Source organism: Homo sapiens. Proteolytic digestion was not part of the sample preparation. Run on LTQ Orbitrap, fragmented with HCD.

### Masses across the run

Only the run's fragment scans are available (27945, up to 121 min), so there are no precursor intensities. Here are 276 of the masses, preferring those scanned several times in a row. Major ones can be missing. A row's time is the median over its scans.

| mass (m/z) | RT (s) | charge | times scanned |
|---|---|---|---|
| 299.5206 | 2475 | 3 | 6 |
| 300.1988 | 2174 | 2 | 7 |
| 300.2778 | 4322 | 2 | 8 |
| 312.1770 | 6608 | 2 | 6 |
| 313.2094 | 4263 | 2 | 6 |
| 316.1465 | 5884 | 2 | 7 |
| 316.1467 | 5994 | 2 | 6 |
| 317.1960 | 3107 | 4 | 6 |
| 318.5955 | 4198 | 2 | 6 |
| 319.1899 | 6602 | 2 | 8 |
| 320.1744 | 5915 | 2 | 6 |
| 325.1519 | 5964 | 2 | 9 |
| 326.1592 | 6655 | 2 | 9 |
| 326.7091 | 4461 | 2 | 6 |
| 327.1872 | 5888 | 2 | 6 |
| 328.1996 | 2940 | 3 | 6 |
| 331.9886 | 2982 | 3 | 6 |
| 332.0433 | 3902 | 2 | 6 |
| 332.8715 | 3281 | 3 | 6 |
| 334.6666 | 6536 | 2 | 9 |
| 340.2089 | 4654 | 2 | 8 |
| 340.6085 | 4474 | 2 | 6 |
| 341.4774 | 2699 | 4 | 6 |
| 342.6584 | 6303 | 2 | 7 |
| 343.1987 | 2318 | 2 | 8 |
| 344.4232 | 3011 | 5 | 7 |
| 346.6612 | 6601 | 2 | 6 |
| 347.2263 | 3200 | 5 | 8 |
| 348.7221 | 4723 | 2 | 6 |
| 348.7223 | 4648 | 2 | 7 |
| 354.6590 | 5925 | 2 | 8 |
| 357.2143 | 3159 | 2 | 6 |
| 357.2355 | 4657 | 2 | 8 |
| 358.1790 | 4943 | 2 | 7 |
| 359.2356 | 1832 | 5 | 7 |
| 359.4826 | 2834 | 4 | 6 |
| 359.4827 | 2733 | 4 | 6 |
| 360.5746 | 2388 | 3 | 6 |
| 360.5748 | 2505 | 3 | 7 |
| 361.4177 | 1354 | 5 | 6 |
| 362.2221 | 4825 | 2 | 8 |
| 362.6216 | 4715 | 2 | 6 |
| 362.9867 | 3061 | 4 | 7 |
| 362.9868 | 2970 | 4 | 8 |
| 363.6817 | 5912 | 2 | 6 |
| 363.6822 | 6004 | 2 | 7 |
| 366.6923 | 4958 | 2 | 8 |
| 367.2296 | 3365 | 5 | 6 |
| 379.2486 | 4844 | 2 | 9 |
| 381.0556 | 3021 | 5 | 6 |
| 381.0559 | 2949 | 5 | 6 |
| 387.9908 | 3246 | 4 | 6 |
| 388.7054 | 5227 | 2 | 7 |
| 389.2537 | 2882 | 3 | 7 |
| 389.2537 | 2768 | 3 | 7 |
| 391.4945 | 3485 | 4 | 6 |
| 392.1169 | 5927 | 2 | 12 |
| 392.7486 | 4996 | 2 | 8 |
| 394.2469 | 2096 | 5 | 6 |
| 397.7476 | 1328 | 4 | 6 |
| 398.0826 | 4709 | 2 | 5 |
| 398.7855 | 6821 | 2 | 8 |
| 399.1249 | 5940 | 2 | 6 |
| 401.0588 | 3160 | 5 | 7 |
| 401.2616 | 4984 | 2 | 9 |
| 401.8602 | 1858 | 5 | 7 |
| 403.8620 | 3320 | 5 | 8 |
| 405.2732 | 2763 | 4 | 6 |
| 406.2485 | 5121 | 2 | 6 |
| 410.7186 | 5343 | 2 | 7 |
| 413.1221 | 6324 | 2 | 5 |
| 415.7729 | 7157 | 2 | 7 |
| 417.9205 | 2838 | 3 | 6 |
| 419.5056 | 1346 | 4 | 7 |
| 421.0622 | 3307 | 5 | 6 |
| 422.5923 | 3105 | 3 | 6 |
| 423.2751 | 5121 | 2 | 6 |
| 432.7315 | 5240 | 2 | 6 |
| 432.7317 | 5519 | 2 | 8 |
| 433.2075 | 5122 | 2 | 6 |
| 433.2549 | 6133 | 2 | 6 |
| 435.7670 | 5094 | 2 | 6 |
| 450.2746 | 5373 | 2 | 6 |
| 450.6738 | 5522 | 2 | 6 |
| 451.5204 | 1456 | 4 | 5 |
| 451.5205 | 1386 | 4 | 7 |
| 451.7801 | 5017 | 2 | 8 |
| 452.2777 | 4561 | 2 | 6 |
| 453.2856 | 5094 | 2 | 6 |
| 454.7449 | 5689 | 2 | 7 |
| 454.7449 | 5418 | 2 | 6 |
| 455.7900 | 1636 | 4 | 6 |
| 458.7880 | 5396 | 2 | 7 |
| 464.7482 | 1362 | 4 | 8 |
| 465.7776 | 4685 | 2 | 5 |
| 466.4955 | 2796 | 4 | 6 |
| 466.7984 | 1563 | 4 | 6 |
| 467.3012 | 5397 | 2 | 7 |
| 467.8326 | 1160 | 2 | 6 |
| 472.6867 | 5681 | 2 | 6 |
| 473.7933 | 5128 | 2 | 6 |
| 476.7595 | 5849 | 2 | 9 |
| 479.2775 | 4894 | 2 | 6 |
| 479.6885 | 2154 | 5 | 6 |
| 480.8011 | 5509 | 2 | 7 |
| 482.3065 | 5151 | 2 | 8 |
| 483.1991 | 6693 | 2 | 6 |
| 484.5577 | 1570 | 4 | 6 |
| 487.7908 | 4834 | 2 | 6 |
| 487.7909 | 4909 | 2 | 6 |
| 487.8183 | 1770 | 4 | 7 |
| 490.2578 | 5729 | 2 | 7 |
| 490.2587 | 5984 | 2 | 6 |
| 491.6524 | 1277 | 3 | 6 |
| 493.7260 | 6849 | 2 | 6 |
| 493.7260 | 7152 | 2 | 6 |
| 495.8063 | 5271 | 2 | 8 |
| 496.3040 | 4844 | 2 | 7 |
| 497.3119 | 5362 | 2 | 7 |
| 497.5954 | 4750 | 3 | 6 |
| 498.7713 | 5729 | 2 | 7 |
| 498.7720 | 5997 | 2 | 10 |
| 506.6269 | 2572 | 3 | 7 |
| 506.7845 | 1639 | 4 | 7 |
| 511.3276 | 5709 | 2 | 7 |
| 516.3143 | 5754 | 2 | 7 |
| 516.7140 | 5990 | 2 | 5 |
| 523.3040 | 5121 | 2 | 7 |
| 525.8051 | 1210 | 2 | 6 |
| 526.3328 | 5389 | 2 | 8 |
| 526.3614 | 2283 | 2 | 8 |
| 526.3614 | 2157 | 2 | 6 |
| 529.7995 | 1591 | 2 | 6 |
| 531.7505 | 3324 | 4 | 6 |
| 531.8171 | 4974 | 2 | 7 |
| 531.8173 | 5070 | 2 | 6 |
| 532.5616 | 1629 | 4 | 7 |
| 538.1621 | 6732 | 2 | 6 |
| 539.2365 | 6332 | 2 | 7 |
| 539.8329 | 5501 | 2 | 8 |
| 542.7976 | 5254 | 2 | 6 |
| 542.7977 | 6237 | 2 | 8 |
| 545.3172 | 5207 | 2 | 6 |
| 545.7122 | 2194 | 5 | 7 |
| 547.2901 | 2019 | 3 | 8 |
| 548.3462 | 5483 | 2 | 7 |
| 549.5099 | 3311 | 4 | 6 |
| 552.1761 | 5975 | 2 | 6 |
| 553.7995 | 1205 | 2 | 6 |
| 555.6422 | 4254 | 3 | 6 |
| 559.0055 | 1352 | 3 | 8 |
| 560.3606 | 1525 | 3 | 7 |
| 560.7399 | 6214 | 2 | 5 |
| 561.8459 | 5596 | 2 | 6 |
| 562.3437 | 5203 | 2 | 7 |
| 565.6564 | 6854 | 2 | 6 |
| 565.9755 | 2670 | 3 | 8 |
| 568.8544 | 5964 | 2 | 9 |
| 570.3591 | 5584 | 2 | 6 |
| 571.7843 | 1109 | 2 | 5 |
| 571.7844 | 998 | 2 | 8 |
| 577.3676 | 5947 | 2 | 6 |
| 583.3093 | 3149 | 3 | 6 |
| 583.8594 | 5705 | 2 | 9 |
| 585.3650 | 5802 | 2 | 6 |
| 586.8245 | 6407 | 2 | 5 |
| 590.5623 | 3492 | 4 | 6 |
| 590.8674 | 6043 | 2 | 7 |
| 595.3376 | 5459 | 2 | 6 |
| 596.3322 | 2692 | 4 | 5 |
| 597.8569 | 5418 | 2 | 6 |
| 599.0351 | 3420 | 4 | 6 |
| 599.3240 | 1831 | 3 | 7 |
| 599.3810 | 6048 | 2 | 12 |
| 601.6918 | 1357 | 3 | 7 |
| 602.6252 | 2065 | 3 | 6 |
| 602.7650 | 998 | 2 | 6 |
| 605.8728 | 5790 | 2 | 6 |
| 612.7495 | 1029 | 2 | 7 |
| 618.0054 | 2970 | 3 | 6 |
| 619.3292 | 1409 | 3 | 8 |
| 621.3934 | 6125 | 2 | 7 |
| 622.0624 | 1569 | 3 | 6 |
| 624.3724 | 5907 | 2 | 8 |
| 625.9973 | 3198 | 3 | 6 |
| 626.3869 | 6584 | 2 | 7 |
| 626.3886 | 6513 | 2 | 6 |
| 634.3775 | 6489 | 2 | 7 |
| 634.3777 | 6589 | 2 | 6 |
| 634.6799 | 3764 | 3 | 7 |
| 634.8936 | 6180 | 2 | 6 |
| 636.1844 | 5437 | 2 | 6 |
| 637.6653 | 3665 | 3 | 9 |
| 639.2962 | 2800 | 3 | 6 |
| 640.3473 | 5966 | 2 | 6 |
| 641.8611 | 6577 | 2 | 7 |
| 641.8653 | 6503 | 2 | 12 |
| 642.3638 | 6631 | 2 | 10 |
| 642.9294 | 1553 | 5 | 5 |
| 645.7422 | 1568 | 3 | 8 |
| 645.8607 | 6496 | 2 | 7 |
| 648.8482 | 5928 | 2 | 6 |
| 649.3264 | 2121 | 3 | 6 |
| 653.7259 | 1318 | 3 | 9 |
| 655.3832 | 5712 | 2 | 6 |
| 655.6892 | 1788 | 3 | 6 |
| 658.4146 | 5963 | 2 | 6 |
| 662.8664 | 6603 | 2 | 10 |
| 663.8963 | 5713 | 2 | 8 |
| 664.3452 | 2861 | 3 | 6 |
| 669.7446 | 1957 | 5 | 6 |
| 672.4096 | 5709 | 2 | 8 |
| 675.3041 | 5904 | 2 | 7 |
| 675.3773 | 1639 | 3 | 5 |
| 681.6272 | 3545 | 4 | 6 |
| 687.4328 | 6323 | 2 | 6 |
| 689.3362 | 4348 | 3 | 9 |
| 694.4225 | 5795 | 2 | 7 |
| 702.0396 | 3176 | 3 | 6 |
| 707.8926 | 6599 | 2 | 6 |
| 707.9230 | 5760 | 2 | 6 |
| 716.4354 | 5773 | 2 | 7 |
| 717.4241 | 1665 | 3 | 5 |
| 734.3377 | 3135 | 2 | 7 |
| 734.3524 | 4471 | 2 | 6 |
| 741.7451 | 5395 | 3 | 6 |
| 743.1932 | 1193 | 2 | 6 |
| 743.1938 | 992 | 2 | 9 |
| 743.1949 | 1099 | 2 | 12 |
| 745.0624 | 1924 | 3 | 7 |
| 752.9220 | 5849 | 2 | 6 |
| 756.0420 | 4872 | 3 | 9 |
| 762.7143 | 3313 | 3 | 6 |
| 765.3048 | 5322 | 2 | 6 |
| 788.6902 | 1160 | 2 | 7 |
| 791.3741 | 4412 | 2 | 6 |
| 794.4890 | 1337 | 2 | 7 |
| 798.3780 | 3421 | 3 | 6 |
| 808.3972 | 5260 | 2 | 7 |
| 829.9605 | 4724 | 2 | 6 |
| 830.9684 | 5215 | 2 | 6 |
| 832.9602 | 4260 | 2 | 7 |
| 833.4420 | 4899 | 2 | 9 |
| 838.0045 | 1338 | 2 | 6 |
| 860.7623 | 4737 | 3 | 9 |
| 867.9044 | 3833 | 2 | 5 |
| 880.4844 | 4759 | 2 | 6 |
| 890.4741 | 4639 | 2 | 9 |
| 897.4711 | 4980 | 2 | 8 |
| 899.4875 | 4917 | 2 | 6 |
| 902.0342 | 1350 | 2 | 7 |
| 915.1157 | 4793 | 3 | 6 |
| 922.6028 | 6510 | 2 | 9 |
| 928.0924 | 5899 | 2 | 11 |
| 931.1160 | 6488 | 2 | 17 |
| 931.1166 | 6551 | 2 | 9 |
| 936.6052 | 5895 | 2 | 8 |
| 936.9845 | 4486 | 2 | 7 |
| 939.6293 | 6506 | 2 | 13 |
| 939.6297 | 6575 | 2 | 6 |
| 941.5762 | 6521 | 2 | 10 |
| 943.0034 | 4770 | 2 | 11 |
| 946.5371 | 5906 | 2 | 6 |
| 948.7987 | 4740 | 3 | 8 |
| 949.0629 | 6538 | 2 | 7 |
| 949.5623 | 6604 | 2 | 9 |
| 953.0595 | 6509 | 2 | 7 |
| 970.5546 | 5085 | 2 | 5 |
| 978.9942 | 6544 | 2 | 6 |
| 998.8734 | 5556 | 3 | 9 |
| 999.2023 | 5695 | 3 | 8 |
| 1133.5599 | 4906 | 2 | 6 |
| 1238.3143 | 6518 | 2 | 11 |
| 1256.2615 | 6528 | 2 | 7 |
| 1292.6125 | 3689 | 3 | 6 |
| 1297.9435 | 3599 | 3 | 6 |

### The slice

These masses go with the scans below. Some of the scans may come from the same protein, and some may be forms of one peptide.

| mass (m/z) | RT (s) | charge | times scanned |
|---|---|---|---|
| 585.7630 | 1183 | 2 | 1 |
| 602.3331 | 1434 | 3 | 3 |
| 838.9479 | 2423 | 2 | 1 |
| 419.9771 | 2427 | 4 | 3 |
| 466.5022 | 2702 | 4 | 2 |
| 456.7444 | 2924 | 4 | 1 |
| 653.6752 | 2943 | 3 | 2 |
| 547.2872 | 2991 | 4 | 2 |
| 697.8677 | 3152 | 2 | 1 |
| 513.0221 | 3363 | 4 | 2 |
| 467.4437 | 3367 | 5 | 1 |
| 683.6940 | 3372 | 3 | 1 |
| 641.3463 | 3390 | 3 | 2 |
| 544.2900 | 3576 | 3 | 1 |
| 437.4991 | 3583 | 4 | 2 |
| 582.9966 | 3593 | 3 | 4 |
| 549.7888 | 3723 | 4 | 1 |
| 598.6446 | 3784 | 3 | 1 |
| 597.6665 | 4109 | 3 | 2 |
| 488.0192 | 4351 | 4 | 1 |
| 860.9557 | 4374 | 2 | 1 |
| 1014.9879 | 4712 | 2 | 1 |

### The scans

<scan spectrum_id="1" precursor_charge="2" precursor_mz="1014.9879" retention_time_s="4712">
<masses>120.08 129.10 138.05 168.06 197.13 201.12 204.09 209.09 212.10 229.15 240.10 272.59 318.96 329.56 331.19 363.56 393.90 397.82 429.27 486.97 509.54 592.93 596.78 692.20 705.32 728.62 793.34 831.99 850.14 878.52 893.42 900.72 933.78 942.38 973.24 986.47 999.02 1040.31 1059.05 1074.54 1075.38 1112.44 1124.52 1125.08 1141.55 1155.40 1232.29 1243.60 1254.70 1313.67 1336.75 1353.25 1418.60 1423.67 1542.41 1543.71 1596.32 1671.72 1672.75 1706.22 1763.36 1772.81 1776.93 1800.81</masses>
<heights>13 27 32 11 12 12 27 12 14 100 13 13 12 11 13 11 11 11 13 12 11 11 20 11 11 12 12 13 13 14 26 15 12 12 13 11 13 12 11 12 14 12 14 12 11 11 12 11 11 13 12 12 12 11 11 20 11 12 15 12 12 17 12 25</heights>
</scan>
What it could be:
#1 FRQFQADFTSLSDQEPL | high, 90%
Peak assignments: 229.15 y2 | 893.42 b7 | 1800.81 b15 | 1543.71 b13 | 1772.81 a15 | 1124.52 b9-17 | 120.08 immonium F | 1141.55 b9

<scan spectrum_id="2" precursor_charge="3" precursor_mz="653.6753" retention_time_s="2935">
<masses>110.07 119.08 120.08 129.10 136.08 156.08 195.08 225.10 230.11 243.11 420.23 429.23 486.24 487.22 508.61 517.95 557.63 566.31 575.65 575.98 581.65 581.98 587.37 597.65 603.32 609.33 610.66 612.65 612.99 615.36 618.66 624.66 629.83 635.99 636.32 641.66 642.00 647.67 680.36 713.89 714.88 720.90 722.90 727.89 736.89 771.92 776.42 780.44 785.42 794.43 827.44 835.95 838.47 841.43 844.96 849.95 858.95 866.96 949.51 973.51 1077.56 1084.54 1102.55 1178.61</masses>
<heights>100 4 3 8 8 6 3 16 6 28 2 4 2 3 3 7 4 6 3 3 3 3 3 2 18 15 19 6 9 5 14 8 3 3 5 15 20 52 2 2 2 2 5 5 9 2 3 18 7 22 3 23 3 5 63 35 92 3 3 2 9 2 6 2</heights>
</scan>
What it could be:
#1 EPAERYIKDRTLPFHS | high, 90%
Peak assignments: 110.07 immonium H | 858.95 b14^2 | 647.67 prec-18^3 | 849.95 b14-18^2 | 243.11 y2 | 610.66 y15^3 | 225.10 y2-18 | 736.89 b12^2 | 136.08 immonium Y | 785.42 b13^2 | 1102.55 b9 | 727.89 b12-18^2 | 429.23 y7^2 | 866.96 y14^2 | 776.42 b13-18^2 | 120.08 immonium F | 487.22 y4 | 629.83 b10^2 | 1084.54 b9-18 | 680.36 b11^2 | 420.23 y7-18^2

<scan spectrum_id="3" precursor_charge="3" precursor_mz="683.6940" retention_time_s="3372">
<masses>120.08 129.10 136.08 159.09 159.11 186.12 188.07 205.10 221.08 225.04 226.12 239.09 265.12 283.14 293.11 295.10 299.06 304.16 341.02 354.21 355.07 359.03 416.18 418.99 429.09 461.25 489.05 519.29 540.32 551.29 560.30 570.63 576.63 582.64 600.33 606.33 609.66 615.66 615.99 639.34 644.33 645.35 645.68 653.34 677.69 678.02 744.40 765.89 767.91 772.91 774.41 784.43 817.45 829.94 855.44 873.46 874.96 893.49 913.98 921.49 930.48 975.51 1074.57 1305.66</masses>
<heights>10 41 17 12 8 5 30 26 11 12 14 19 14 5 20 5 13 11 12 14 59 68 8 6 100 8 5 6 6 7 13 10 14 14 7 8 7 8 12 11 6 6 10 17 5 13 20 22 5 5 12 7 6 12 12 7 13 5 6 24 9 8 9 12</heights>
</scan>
What it could be:
#1 DGKDVLRHPTWPQKSVW | very high, 99%
Peak assignments: 205.10 y1 | 921.49 b8 | 765.89 b13^2 | 744.40 y6 | 653.34 b11^2 | 354.21 int(PQK) | 874.96 y14^2 | 678.02 prec-17^3 | 560.30 b10^2 | 159.09 immonium W | 1305.66 b11 | 829.94 b14^2 | 304.16 y2 | 645.68 y16^3+i | 930.48 y7 | 461.25 b8^2 | 416.18 b4 | 784.43 b7 | 551.29 b10-18^2 | 873.46 b15^2 | 519.29 y4 | 817.45 y13^2 | 645.35 y16^3 | 644.33 b11-18^2 | 913.98 b16-18^2 | 767.91 y12^2 | 283.14 b3-18 | 893.49 a8 | 677.69 prec-18^3

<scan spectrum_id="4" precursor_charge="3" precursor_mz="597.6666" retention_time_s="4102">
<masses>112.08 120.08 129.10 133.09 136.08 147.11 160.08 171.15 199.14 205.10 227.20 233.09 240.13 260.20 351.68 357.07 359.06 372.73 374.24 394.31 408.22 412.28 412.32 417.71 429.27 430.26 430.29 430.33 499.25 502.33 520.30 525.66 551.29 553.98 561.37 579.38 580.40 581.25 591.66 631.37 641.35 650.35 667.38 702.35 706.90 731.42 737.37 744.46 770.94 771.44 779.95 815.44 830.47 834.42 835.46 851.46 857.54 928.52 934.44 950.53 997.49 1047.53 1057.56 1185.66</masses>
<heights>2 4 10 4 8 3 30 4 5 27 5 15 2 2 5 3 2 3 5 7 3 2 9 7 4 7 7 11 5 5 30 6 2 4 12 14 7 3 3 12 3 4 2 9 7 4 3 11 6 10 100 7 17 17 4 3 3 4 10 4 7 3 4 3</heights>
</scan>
What it could be:
#1 MTPTRFAEIIEKNLK | very high, 99%
Peak assignments: 779.95 y13^2 | 520.30 y13^3 | 205.10 a2 | 830.47 y14^2 | 233.09 b2 | 631.37 y5 | 744.46 y6 | 771.44 y13-17^2 | 129.10 y1-18 | 934.44 b8 | 702.35 int(PTRFAE) | 770.94 y13-18^2 | 374.24 y3 | 502.33 y4 | 553.98 y14^3 | 731.42 y12^2 | 120.08 immonium F | 429.27 y7^2 | 1047.53 b9 | 372.73 y6^2 | 591.66 prec-18^3 | 857.54 y7 | 147.11 y1 | 260.20 y2

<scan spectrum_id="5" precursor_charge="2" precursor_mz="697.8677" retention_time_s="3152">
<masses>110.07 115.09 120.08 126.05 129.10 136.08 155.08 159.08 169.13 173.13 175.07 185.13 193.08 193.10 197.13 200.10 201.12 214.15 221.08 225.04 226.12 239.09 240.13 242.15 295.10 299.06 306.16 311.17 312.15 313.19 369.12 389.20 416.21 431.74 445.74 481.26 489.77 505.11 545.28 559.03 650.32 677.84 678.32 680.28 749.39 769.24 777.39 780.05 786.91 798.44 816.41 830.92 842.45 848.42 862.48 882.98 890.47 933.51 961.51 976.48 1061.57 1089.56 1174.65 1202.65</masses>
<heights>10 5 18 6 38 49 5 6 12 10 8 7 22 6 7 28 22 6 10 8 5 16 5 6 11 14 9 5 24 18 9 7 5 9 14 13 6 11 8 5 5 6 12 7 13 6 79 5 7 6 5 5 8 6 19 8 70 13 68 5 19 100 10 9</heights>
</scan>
What it could be:
#1 YGTREAVIAQISS | very high, 99%
Peak assignments: 1089.56 b10 | 777.39 b7 | 890.47 b8 | 961.51 b9 | 136.08 immonium Y | 200.10 int(AQ) | 193.08 y2 | 201.12 int(IS) | 1061.57 a10 | 862.48 a8 | 313.19 int(IAQ) | 445.74 b8^2 | 481.26 b9^2 | 749.39 a7 | 933.51 a9 | 678.32 b6 | 1174.65 a11 | 173.13 int(IS-28) | 1202.65 b11 | 306.16 y3 | 545.28 b10^2 | 175.07 y2-18 | 185.13 int(IA) | 389.20 b7^2 | 214.15 int(QI-28) | 159.08 int(GT) | 242.15 int(QI) | 193.10 a2 | 650.32 a6 | 416.21 y4-18

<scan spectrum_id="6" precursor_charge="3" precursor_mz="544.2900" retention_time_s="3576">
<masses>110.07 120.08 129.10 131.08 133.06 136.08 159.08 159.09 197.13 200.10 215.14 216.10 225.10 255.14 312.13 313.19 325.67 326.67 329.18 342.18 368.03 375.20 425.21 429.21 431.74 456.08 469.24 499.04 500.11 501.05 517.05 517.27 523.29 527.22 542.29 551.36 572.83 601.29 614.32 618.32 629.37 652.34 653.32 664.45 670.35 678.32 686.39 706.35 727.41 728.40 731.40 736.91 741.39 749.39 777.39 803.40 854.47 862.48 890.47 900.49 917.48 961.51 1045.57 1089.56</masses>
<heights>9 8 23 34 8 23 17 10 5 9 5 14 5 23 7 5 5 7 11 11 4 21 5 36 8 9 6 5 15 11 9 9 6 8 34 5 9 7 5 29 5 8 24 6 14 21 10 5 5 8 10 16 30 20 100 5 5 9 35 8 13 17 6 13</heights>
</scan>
Compared with scan 5, this peptide measures about 236.13 Da heavier. Shared peaks include scan 5's b6, b7, b8, b9 and b10. Shifted by that mass: scan 5's y2 to 429.21 (y4 here), y3 to 542.29 (y5 here).
What it could be:
#1 YGTREAVIAQISSHV | very high, 99%
Peak assignments: 777.39 b7 | 429.21 y4 | 890.47 b8 | 542.29 y5 | 741.39 y7 | 653.32 y6-17 | 136.08 immonium Y | 255.14 y2 | 678.32 b6 | 749.39 a7 | 961.51 b9 | 670.35 y6 | 1089.56 b10 | 329.18 int(QIS) | 342.18 y3 | 110.07 immonium H | 862.48 a8 | 200.10 int(AQ) | 652.34 y6-18 | 326.67 y6-18^2 | 312.13 int(SSH) | 854.47 y8 | 425.21 int(ISSH) | 313.19 int(IAQ) | 225.10 int(SH)
Likely interfering peptide: SATNIVKWITKQQN, charge 3, m/z 544.30; its peaks: 133.06 y1 | 159.08 b2 | 517.27 y4 | 618.32 y5 | 731.40 y6 | 900.49 b8 | 917.48 y7 | 1045.57 y8

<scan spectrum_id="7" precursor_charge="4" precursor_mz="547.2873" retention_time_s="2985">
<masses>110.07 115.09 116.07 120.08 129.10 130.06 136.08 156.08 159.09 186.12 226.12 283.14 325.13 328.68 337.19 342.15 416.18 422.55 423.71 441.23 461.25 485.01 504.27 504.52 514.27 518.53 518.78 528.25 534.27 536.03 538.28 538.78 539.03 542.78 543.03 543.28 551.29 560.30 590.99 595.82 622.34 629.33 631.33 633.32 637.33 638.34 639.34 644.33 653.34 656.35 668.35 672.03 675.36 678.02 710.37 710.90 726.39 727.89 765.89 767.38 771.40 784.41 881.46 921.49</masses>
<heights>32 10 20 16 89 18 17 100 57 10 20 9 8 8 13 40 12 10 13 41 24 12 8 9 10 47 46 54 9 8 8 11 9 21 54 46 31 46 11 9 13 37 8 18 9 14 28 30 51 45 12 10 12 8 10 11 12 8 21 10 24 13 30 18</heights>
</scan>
Compared with scan 3, the neutral mass is about 137.06 Da heavier. Recurring here: that scan's b4, b8, b8^2, b10^2, b11^2 and b13^2. Shifted by that mass: scan 3's y1 to 342.15 (y2 here), y4 to 656.35 (y5 here), y6 to 881.46 (y7 here).
What it could be:
#1 DGKDVLRHPTWPQKSVWH | very high, 99%
Peak assignments: 156.08 y1 | 159.09 immonium W | 528.25 y4 | 543.03 prec-17^4 | 653.34 b11^2 | 518.53 y17^4 | 560.30 b10^2 | 543.28 prec-17^4+i | 518.78 y17^4+i | 656.35 y5 | 342.15 y2 | 629.33 y15^3 | 110.07 immonium H | 551.29 b10-18^2 | 644.33 b11-18^2 | 881.46 y7 | 461.25 b8^2 | 765.89 b13^2 | 542.78 prec-18^4 | 226.12 int(PQ) | 921.49 b8 | 633.32 y10^2 | 784.41 y6 | 726.39 int(PQKSVW) | 416.18 b4 | 590.99 y14^3 | 767.38 y6-17 | 186.12 int(GK) | 422.55 y10^3 | 672.03 y16^3 | 504.52 y16^4+i | 283.14 b3-18 | 534.27 y8^2 | 504.27 y16^4 | 328.68 y5^2

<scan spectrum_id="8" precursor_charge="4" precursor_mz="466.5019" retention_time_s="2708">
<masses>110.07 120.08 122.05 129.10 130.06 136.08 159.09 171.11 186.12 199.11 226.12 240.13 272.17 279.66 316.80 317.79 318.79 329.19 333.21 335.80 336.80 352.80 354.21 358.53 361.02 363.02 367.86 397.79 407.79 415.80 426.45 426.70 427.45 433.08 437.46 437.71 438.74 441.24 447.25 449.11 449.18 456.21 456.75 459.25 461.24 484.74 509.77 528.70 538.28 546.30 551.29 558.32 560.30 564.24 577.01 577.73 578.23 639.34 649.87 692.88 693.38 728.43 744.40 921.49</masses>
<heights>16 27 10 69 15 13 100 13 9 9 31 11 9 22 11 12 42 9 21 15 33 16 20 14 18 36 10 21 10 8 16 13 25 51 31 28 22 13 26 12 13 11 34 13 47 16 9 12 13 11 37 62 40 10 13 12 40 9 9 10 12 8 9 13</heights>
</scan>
Against scan 3, the neutral mass is about 186.08 Da lighter. Shared peaks include scan 3's b8, b8^2 and b10^2. Moved by the same mass: scan 3's y4 to 333.21 (y3 here), y6 to 558.32 (y5 here), y7 to 744.40 (y6 here).
What it could be:
#1 DGKDVLRHPTWPQKSV | high, 90%
Peak assignments: 159.09 immonium W | 558.32 y5 | 461.24 b8^2 | 560.30 b10^2 | 551.29 b10-18^2 | 279.66 y5^2 | 333.21 y3 | 354.21 int(PQK) | 110.07 immonium H | 441.24 int(PQKS) | 921.49 b8 | 744.40 y6 | 509.77 b9^2

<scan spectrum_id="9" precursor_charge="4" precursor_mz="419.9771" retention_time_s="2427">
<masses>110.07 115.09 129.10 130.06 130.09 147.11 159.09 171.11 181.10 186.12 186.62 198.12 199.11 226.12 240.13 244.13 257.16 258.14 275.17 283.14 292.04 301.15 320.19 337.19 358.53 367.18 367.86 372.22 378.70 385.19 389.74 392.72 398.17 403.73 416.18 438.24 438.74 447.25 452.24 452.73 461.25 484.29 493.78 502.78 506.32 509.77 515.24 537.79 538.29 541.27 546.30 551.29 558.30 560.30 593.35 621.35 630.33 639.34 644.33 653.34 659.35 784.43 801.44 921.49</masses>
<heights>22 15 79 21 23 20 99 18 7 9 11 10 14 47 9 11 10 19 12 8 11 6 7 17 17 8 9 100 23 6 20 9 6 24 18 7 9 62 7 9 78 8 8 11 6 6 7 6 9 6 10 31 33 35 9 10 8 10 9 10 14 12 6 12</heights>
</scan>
Compared with scan 8, this peptide measures about 186.10 Da lighter. Shared peaks include that scan's b8, b8^2, b9^2 and b10^2. Shifted by that mass, divided by the ion's charge: that scan's y3 to 147.11 (y1 here), y5 to 372.22 (y3 here), y5^2 to 186.62 (y3^2 here), y6 to 558.30 (y4 here).
What it could be:
#1 DGKDVLRHPTWPQK | very high, 99%
Peak assignments: 372.22 y3 | 159.09 immonium W | 129.10 y1-18 | 461.25 b8^2 | 226.12 int(PQ) | 560.30 b10^2 | 558.30 y4 | 551.29 b10-18^2 | 378.70 y6^2 | 130.09 y1-17 | 110.07 immonium H | 147.11 y1 | 258.14 y2-17 | 171.11 int(PT-28) | 416.18 b4 | 659.35 y5 | 199.11 int(PT) | 784.43 b7 | 275.17 y2 | 921.49 b8 | 244.13 int(KD) | 186.62 y3^2 | 257.16 y2-18 | 198.12 int(PQ-28) | 653.34 b11^2 | 186.12 int(GK) | 644.33 b11-18^2 | 452.73 b8-17^2 | 392.72 b7^2 | 367.18 int(PTW-18) | 283.14 b3-18 | 484.29 int(DVLR) | 181.10 int(PT-18) | 515.24 b5 | 452.24 b8-18^2 | 541.27 y4-17 | 509.77 b9^2 | 506.32 int(VLRH) | 398.17 b4-18 | 385.19 int(PTW) | 301.15 b3

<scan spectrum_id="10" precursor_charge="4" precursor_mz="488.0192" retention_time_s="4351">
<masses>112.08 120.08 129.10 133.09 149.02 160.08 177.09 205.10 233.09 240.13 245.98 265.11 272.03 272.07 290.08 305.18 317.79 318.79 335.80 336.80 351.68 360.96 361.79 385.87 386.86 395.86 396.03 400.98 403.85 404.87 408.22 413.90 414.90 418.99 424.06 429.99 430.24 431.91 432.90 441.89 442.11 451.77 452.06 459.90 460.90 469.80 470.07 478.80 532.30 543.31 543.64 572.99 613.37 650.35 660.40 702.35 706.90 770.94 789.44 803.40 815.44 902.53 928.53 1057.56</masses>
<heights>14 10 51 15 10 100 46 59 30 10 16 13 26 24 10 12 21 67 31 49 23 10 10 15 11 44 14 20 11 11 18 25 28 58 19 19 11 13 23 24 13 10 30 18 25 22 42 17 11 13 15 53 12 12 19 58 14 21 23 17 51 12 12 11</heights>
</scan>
Compared with scan 4, this peptide measures about 158.07 Da heavier. Shared peaks include that scan's b2. Shifted by that mass: that scan's y1 to 305.18 (y3 here), y3 to 532.30 (y5 here), y4 to 660.40 (y6 here), y5 to 789.44 (y7 here), y6 to 902.53 (y8 here).
What it could be:
#1 MTPTRFAEIIEKNLKSA | high, 90%
Peak assignments: 205.10 a2 | 572.99 y15^3 | 177.09 y2 | 233.09 b2 | 789.44 y7 | 429.99 y15^4 | 660.40 y6 | 902.53 y8 | 650.35 prec^3 | 305.18 y3 | 430.24 y15^4+i | 532.30 y5 | 120.08 immonium F | 451.77 y8^2

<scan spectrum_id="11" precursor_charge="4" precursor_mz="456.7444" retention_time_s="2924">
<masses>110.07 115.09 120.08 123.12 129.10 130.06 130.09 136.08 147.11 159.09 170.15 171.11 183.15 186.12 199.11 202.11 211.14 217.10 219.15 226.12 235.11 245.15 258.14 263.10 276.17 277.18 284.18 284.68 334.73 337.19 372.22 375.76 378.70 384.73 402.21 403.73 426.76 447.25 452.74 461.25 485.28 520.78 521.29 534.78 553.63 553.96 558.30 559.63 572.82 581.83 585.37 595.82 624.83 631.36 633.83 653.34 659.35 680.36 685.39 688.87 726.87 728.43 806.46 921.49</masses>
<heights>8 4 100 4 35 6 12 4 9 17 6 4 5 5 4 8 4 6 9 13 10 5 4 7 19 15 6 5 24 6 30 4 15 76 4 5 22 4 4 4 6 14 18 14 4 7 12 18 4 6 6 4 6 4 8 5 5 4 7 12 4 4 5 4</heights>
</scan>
Against scan 9, the neutral mass is about 147.07 Da heavier. Recurring here: that scan's y1, y3, y4, y5 and y6^2. Moved by the same mass, divided by the ion's charge: that scan's b8^2 to 534.78 (b9^2 here), b10^2 to 633.83 (b11^2 here), b11^2 to 726.87 (b12^2 here).
What it could be:
#1 FDGKDVLRHPTWPQK | very high, 99%
Peak assignments: 120.08 immonium F | 129.10 y1-18 | 372.22 y3 | 521.29 y13^3 | 559.63 y14^3 | 159.09 immonium W | 378.70 y6^2 | 534.78 b9^2 | 226.12 int(PQ) | 558.30 y4 | 688.87 y11^2 | 130.09 y1-17 | 235.11 a2 | 147.11 y1 | 110.07 immonium H | 633.83 b11^2 | 263.10 b2 | 624.83 b11-18^2 | 581.83 y9^2 | 659.35 y5 | 186.12 int(GK) | 631.36 y10^2 | 258.14 y2-17 | 572.82 y9-18^2 | 199.11 int(PT) | 726.87 b12^2 | 171.11 int(PT-28) | 680.36 y11-17^2

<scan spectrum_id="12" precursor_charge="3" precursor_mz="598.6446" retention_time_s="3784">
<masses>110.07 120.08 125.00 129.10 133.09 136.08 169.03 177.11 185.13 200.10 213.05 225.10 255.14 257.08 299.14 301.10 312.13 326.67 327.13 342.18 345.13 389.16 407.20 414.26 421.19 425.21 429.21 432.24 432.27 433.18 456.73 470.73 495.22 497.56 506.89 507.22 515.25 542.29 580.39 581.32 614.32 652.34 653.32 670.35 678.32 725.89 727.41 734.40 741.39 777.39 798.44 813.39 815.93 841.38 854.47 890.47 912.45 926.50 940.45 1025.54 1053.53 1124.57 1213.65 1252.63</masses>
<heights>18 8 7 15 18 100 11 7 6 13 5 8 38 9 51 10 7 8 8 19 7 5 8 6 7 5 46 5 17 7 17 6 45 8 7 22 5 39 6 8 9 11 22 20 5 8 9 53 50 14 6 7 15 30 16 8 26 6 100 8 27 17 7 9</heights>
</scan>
Relative to scan 6, the neutral mass is about 163.06 Da heavier. Recurring here: that scan's y2, y3, y4, y5, y6, y7 and y8. Shifted by that mass: that scan's b6 to 841.38 (b7 here), b7 to 940.45 (b8 here), b8 to 1053.53 (b9 here), b9 to 1124.57 (b10 here), b10 to 1252.63 (b11 here).
What it could be:
#1 YYGTREAVIAQISSHV | very high, 99%
Peak assignments: 940.45 b8 | 136.08 immonium Y | 734.40 y14^2 | 299.14 a2 | 741.39 y7 | 429.21 y4 | 542.29 y5 | 255.14 y2 | 841.38 b7 | 1053.53 b9 | 912.45 a8 | 653.32 y6-17 | 670.35 y6 | 342.18 y3 | 110.07 immonium H | 1124.57 b10 | 854.47 y8 | 815.93 y15^2 | 200.10 int(AQ) | 652.34 y6-18 | 1252.63 b11 | 725.89 y14-17^2 | 326.67 y6-18^2 | 1025.54 a9 | 327.13 b2 | 225.10 int(SH) | 312.13 int(SSH) | 813.39 a7 | 421.19 b7^2 | 470.73 b8^2 | 185.13 int(IA) | 425.21 int(ISSH)

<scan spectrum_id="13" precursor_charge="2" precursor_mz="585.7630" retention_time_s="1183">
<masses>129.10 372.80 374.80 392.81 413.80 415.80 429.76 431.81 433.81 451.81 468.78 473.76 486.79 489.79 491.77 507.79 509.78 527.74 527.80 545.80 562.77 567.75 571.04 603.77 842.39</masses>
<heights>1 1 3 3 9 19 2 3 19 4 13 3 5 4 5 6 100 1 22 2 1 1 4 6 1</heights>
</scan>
What it could be: no peptide assigned

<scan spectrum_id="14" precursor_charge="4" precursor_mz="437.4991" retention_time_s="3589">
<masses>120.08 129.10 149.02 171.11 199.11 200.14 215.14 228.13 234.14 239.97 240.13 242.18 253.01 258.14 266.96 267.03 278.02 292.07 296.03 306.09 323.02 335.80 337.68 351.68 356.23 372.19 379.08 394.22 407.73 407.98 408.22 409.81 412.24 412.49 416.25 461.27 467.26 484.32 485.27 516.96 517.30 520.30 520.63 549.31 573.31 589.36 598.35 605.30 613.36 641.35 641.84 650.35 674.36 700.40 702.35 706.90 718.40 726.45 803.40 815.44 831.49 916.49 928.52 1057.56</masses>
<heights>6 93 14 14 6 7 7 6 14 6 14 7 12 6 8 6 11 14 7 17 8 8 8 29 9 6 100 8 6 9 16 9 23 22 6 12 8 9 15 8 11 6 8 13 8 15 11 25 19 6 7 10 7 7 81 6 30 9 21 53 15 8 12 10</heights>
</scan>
What it could be:
#1 TPTRFAEIIEKNLKS | very high, 99%
Peak assignments: 718.40 y6 | 412.24 y14^4 | 412.49 y14^4+i | 803.40 b7 | 831.49 y7 | 589.36 y5 | 234.14 y2 | 171.11 a2 | 549.31 y14^3 | 461.27 y4 | 517.30 y13^3+i | 916.49 b8 | 337.68 b6^2 | 516.96 y13^3 | 674.36 b6 | 700.40 y6-18 | 120.08 immonium F | 416.25 y7^2 | 407.73 y7-17^2 | 199.11 b2

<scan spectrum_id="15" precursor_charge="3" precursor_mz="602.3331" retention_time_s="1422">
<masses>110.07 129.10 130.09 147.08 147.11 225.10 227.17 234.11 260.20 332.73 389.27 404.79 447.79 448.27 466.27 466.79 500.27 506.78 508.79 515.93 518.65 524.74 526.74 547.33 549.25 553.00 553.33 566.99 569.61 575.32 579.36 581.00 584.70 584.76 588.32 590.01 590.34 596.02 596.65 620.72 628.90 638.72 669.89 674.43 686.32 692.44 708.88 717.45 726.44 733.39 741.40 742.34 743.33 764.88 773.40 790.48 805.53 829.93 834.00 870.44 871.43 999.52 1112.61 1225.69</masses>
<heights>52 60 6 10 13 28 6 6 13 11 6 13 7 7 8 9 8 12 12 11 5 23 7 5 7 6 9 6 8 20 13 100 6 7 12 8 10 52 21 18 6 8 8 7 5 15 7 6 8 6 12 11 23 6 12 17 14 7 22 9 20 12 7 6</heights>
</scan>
What it could be: unknown
A peptide near this m/z would explain some peaks: HSKIIIIKKGHAKDSQ, charge 3, m/z 601.69; its peaks: 147.08 y1 | 225.10 b2 | 234.11 y2 | 466.27 b4 | 579.36 b5 | 692.44 b6 | 805.53 b7 | 870.44 y8

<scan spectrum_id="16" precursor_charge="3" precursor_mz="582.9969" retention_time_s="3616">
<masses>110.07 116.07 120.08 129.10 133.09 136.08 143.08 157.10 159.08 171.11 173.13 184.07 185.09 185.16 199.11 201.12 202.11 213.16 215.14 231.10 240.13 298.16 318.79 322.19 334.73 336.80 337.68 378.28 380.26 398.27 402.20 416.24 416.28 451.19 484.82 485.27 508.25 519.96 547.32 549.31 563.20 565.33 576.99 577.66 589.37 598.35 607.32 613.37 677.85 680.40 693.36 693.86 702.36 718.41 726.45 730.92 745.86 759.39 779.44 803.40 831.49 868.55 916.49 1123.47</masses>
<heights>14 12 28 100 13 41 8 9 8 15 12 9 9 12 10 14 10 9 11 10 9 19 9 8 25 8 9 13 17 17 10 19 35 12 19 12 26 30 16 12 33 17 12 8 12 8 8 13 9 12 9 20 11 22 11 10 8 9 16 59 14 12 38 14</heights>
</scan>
Same neutral mass as scan 14, at another charge and at about the same time. The peaks in common include scan 14's b2, b6^2, b7, b8, y5, y6, y7 and y14^3.
What it could be:
#1 TPTRFAEIIEKNLKS | high, 90%
Peak assignments: 803.40 b7 | 916.49 b8 | 120.08 immonium F | 718.41 y6 | 171.11 a2 | 831.49 y7 | 576.99 prec-18^3 | 485.27 int(IEKN) | 549.31 y14^3 | 589.37 y5 | 702.36 int(PTRFAE) | 402.20 b7^2 | 199.11 b2 | 337.68 b6^2

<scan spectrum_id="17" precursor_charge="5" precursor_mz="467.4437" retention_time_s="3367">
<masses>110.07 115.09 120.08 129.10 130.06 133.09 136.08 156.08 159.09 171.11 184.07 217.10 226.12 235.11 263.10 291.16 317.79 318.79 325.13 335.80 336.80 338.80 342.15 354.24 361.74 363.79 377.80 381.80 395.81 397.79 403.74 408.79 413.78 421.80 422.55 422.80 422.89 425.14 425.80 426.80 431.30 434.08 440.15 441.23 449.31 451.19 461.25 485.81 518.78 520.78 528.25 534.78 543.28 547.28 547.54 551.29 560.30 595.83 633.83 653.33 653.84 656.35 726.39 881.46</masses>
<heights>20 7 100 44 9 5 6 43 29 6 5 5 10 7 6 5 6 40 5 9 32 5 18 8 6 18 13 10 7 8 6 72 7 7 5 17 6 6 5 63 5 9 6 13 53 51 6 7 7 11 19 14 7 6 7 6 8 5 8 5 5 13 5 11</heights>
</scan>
Against scan 7, this peptide measures about 147.06 Da heavier. Shared peaks include scan 7's y1, y2, y4, y5, y7 and y10^3. Shifted by that mass, divided by the ion's charge: scan 7's b8^2 to 534.78 (b9^2 here), b10^2 to 633.83 (b11^2 here).
What it could be:
#1 FDGKDVLRHPTWPQKSVWH | very high, 99%
Peak assignments: 120.08 immonium F | 156.08 y1 | 159.09 immonium W | 110.07 immonium H | 528.25 y4 | 342.15 y2 | 534.78 b9^2 | 656.35 y5 | 881.46 y7 | 633.83 b11^2 | 235.11 a2 | 422.89 b11^3 | 263.10 b2 | 422.55 y10^3 | 726.39 int(PQKSVW)

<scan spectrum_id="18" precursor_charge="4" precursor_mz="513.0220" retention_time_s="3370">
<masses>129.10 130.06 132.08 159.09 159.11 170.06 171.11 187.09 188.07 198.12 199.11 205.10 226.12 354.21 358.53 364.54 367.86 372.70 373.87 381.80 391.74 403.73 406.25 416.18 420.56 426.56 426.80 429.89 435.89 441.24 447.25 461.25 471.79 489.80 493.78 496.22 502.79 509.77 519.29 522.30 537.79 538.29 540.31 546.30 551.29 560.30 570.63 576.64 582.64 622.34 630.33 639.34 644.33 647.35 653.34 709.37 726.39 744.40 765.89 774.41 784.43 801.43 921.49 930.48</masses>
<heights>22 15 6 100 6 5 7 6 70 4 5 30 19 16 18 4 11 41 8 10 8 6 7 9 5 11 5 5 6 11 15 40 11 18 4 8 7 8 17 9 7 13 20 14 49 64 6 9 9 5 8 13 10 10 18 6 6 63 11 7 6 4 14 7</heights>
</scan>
The same neutral mass as scan 3, in a different charge state and at about the same time. Shared peaks include that scan's b8^2, b10^2, b11^2, b13^2, y1, y4, y6 and y7.
What it could be:
#1 DGKDVLRHPTWPQKSVW | very high, 99%
Peak assignments: 159.09 immonium W | 560.30 b10^2 | 744.40 y6 | 551.29 b10-18^2 | 372.70 y6^2 | 461.25 b8^2 | 205.10 y1 | 540.31 int(PQKSV) | 226.12 int(PQ) | 653.34 b11^2 | 519.29 y4 | 354.21 int(PQK) | 921.49 b8 | 765.89 b13^2 | 441.24 int(PQKS) | 644.33 b11-18^2 | 647.35 y5 | 416.18 b4 | 582.64 b15^3 | 373.87 b10^3 | 509.77 b9^2 | 930.48 y7 | 171.11 int(PT-28) | 435.89 b11^3 | 187.09 y1-18 | 784.43 b7 | 726.39 y6-18 | 199.11 int(PT) | 198.12 int(PQ-28)

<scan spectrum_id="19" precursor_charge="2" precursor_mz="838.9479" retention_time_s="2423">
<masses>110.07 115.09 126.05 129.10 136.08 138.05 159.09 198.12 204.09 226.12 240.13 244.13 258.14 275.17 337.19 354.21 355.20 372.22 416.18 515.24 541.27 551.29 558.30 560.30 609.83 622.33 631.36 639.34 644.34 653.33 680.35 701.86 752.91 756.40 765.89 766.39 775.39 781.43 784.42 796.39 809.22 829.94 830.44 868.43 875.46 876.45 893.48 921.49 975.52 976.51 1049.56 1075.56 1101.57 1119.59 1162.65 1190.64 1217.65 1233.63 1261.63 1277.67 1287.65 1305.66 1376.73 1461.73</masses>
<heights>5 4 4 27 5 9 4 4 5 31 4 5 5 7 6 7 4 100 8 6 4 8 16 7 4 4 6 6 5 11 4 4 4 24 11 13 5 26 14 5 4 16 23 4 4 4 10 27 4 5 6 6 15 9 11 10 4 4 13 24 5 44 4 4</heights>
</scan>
Same neutral mass as scan 9, at another charge and at about the same time. The peaks in common include that scan's b5, b7, b8, b10^2, b11^2, y2, y3 and y4.
What it could be:
#1 DGKDVLRHPTWPQK | very high, 99%
Peak assignments: 372.22 y3 | 1305.66 b11 | 226.12 int(PQ) | 921.49 b8 | 129.10 y1-18 | 781.43 y13^2 | 1277.67 a11 | 756.40 y6 | 830.44 prec-17^2 | 558.30 y4 | 829.94 prec-18^2 | 1101.57 b10-18 | 784.42 b7 | 766.39 b13^2+i | 653.33 b11^2 | 765.89 b13^2 | 1162.65 y9 | 1119.59 b10 | 416.18 b4 | 551.29 b10-18^2 | 354.21 y3-18 | 275.17 y2 | 560.30 b10^2 | 515.24 b5 | 1049.56 y8 | 631.36 y10^2 | 244.13 int(KD) | 258.14 y2-17 | 110.07 immonium H | 1287.65 b11-18 | 644.34 b11-18^2 | 1376.73 y11 | 541.27 y4-17 | 198.12 int(PQ-28) | 701.86 b12^2 | 159.09 immonium W | 355.20 y3-17

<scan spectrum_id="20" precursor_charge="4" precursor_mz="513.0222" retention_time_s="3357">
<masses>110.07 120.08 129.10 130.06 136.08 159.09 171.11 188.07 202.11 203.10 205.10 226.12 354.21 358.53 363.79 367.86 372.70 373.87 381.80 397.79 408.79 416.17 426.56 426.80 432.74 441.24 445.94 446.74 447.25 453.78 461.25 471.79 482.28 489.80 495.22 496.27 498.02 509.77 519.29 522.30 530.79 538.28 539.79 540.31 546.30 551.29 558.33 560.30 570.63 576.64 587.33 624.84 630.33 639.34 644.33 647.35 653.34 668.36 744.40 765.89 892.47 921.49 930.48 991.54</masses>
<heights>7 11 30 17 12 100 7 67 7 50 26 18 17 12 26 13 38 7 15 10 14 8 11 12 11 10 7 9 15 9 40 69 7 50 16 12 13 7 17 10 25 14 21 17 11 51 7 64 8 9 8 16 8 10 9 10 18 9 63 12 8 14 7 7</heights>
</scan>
Same neutral mass as scan 3, in a different charge state and at about the same time. Shared peaks include scan 3's b8^2, b10^2, b11^2, b13^2, y1, y4, y6 and y7.
What it could be:
#1 DGKDVLRHPTWPQKSVW | very high, 99%
Peak assignments: 159.09 immonium W | 560.30 b10^2 | 744.40 y6 | 551.29 b10-18^2 | 461.25 b8^2 | 372.70 y6^2 | 205.10 y1 | 226.12 int(PQ) | 653.34 b11^2 | 540.31 int(PQKSV) | 354.21 int(PQK) | 519.29 y4 | 921.49 b8 | 765.89 b13^2 | 647.35 y5 | 441.24 int(PQKS) | 644.33 b11-18^2 | 416.17 b4 | 110.07 immonium H | 509.77 b9^2 | 930.48 y7 | 373.87 b10^3

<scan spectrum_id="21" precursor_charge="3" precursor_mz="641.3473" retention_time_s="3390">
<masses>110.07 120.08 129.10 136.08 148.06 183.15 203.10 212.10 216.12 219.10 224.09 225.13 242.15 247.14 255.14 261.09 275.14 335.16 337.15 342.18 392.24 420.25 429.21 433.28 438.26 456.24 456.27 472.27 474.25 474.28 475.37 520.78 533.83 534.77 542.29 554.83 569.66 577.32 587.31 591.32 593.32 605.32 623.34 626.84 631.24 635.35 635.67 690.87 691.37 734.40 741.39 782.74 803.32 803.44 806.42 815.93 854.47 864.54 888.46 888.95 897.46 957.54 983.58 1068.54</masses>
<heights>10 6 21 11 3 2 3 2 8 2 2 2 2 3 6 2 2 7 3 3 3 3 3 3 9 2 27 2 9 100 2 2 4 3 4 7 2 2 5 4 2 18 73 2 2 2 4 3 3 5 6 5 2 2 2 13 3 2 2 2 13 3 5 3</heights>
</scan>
Relative to scan 12, this peptide measures about 128.11 Da heavier. Recurring here: scan 12's y2, y3, y4, y5, y7, y8, y14^2 and y15^2. Moved by the same mass, divided by the ion's charge: scan 12's b8 to 1068.54 (b9 here), b8^2 to 534.77 (b9^2 here).
What it could be:
#1 KYYGTREAVIAQISSHV | high, 90%
Peak assignments: 897.46 y16^2 | 815.93 y15^2 | 136.08 immonium Y | 110.07 immonium H | 255.14 y2 | 741.39 y7 | 734.40 y14^2 | 635.67 prec-17^3 | 542.29 y5 | 591.32 b10^2 | 691.37 b12^2+i | 429.21 y4 | 342.18 y3 | 534.77 b9^2 | 1068.54 b9 | 690.87 b12^2 | 854.47 y8 | 626.84 b11^2 | 888.95 y16-17^2 | 275.14 b2-17 | 888.46 y16-18^2

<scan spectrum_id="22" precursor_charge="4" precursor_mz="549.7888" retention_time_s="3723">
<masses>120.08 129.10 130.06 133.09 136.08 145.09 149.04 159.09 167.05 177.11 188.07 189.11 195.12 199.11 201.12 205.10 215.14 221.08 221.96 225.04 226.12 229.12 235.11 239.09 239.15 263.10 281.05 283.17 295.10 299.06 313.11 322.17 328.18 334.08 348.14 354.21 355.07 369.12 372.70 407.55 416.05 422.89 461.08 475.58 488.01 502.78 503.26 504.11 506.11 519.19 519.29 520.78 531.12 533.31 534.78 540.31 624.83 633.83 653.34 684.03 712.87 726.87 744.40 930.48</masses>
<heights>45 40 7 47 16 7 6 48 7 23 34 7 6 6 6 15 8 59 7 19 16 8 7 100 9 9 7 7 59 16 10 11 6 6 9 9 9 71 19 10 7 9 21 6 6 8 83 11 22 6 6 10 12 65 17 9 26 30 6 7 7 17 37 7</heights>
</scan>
Against scan 17, this peptide measures about 137.06 Da lighter. Recurring here: scan 17's b2, b9^2, b11^2 and b11^3. Moved by the same mass: scan 17's y2 to 205.10 (y1 here), y5 to 519.29 (y4 here), y7 to 744.40 (y6 here).
What it could be:
#1 FDGKDVLRHPTWPQKSVW | high, 90%
Peak assignments: 159.09 immonium W | 120.08 immonium F | 744.40 y6 | 633.83 b11^2 | 624.83 b11-18^2 | 372.70 y6^2 | 534.78 b9^2 | 726.87 b12^2 | 205.10 y1 | 422.89 b11^3 | 354.21 int(PQK) | 263.10 b2 | 540.31 int(PQKSV) | 930.48 y7 | 235.11 a2 | 519.29 y4 | 328.18 int(DVL)

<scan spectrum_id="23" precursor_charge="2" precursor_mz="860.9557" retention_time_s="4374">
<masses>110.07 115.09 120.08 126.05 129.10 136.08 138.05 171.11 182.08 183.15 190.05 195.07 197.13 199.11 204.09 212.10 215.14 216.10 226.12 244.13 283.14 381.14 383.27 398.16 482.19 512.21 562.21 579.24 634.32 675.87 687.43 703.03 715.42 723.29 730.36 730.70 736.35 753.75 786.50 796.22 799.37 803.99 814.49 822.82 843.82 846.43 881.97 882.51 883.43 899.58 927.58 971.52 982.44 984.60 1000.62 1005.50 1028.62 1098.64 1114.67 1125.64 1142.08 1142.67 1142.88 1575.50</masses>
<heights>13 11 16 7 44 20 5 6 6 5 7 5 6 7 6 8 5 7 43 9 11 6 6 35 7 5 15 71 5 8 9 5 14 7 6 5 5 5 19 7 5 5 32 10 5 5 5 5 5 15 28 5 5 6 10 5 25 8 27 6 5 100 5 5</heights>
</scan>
What it could be:
#1 LIRFNAVLTNPQGDY | very high, 99%
Peak assignments: 1142.67 b10 | 579.24 y5 | 226.12 int(PQ) | 398.16 int(PQGD) | 814.49 b7 | 927.58 b8 | 1114.67 a10 | 1028.62 b9 | 136.08 immonium Y | 786.50 a7 | 120.08 immonium F | 899.58 a8 | 562.21 y5-17 | 715.42 b6 | 283.14 int(PQG) | 1000.62 a9 | 687.43 a6 | 212.10 int(NP) | 675.87 b12-17^2 | 216.10 int(TN) | 482.19 y4 | 383.27 b3 | 171.11 int(AV) | 1125.64 b10-17 | 182.08 y1 | 197.13 int(LT-18) | 215.14 int(LT)

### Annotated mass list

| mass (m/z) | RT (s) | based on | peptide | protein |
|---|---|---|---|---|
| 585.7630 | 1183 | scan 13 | no label | - |
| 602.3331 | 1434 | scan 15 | no label | - |
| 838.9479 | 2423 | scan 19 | DGKDVLRHPTWPQK | COL18A1 |
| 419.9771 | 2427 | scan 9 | DGKDVLRHPTWPQK | COL18A1 |
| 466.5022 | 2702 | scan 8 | DGKDVLRHPTWPQKSV | COL18A1 |
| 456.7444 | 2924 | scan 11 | FDGKDVLRHPTWPQK | COL18A1 |
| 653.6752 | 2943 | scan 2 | EPAERYIKDRTLPFHS | ADAM10 |
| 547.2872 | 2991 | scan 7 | DGKDVLRHPTWPQKSVWH | COL18A1 |
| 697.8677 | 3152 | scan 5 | YGTREAVIAQISS | ADAM10 |
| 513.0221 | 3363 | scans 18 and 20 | DGKDVLRHPTWPQKSVW | COL18A1 |
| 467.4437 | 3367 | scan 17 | FDGKDVLRHPTWPQKSVWH | COL18A1 |
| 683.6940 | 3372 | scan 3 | DGKDVLRHPTWPQKSVW | COL18A1 |
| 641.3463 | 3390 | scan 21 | KYYGTREAVIAQISSHV | ADAM10 |
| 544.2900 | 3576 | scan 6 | YGTREAVIAQISSHV | ADAM10 |
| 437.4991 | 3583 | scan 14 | TPTRFAEIIEKNLKS | LAP3 |
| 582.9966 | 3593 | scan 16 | TPTRFAEIIEKNLKS | LAP3 |
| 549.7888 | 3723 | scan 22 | FDGKDVLRHPTWPQKSVW | COL18A1 |
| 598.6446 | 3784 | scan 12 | YYGTREAVIAQISSHV | ADAM10 |
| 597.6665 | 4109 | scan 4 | MTPTRFAEIIEKNLK | LAP3 |
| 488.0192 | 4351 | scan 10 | MTPTRFAEIIEKNLKSA | LAP3 |
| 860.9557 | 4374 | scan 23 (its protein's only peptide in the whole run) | LIRFNAVLTNPQGDY | C1QC (rests on one peptide) |
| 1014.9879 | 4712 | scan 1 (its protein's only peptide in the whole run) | FRQFQADFTSLSDQEPL | SERPINE1 (rests on one peptide) |

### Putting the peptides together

- Scans 2, 5, 6, 12 and 21: 5 peptides of Disintegrin and metalloproteinase domain-containing protein 10 (ADAM10, O14672). These scans cover residues 138-153 and 234-250 of its 748 residues.
- Scans 3, 7, 8, 9, 11, 17, 18, 19, 20 and 22: 7 peptides of Collagen alpha-1(XVIII) chain (COL18A1, P39060). These scans cover residues 1674-1692 of its 1754 residues.
- Scans 4, 10, 14 and 16: 3 peptides of Cytosol aminopeptidase (LAP3, P28838). These scans cover residues 210-226 of its 519 residues.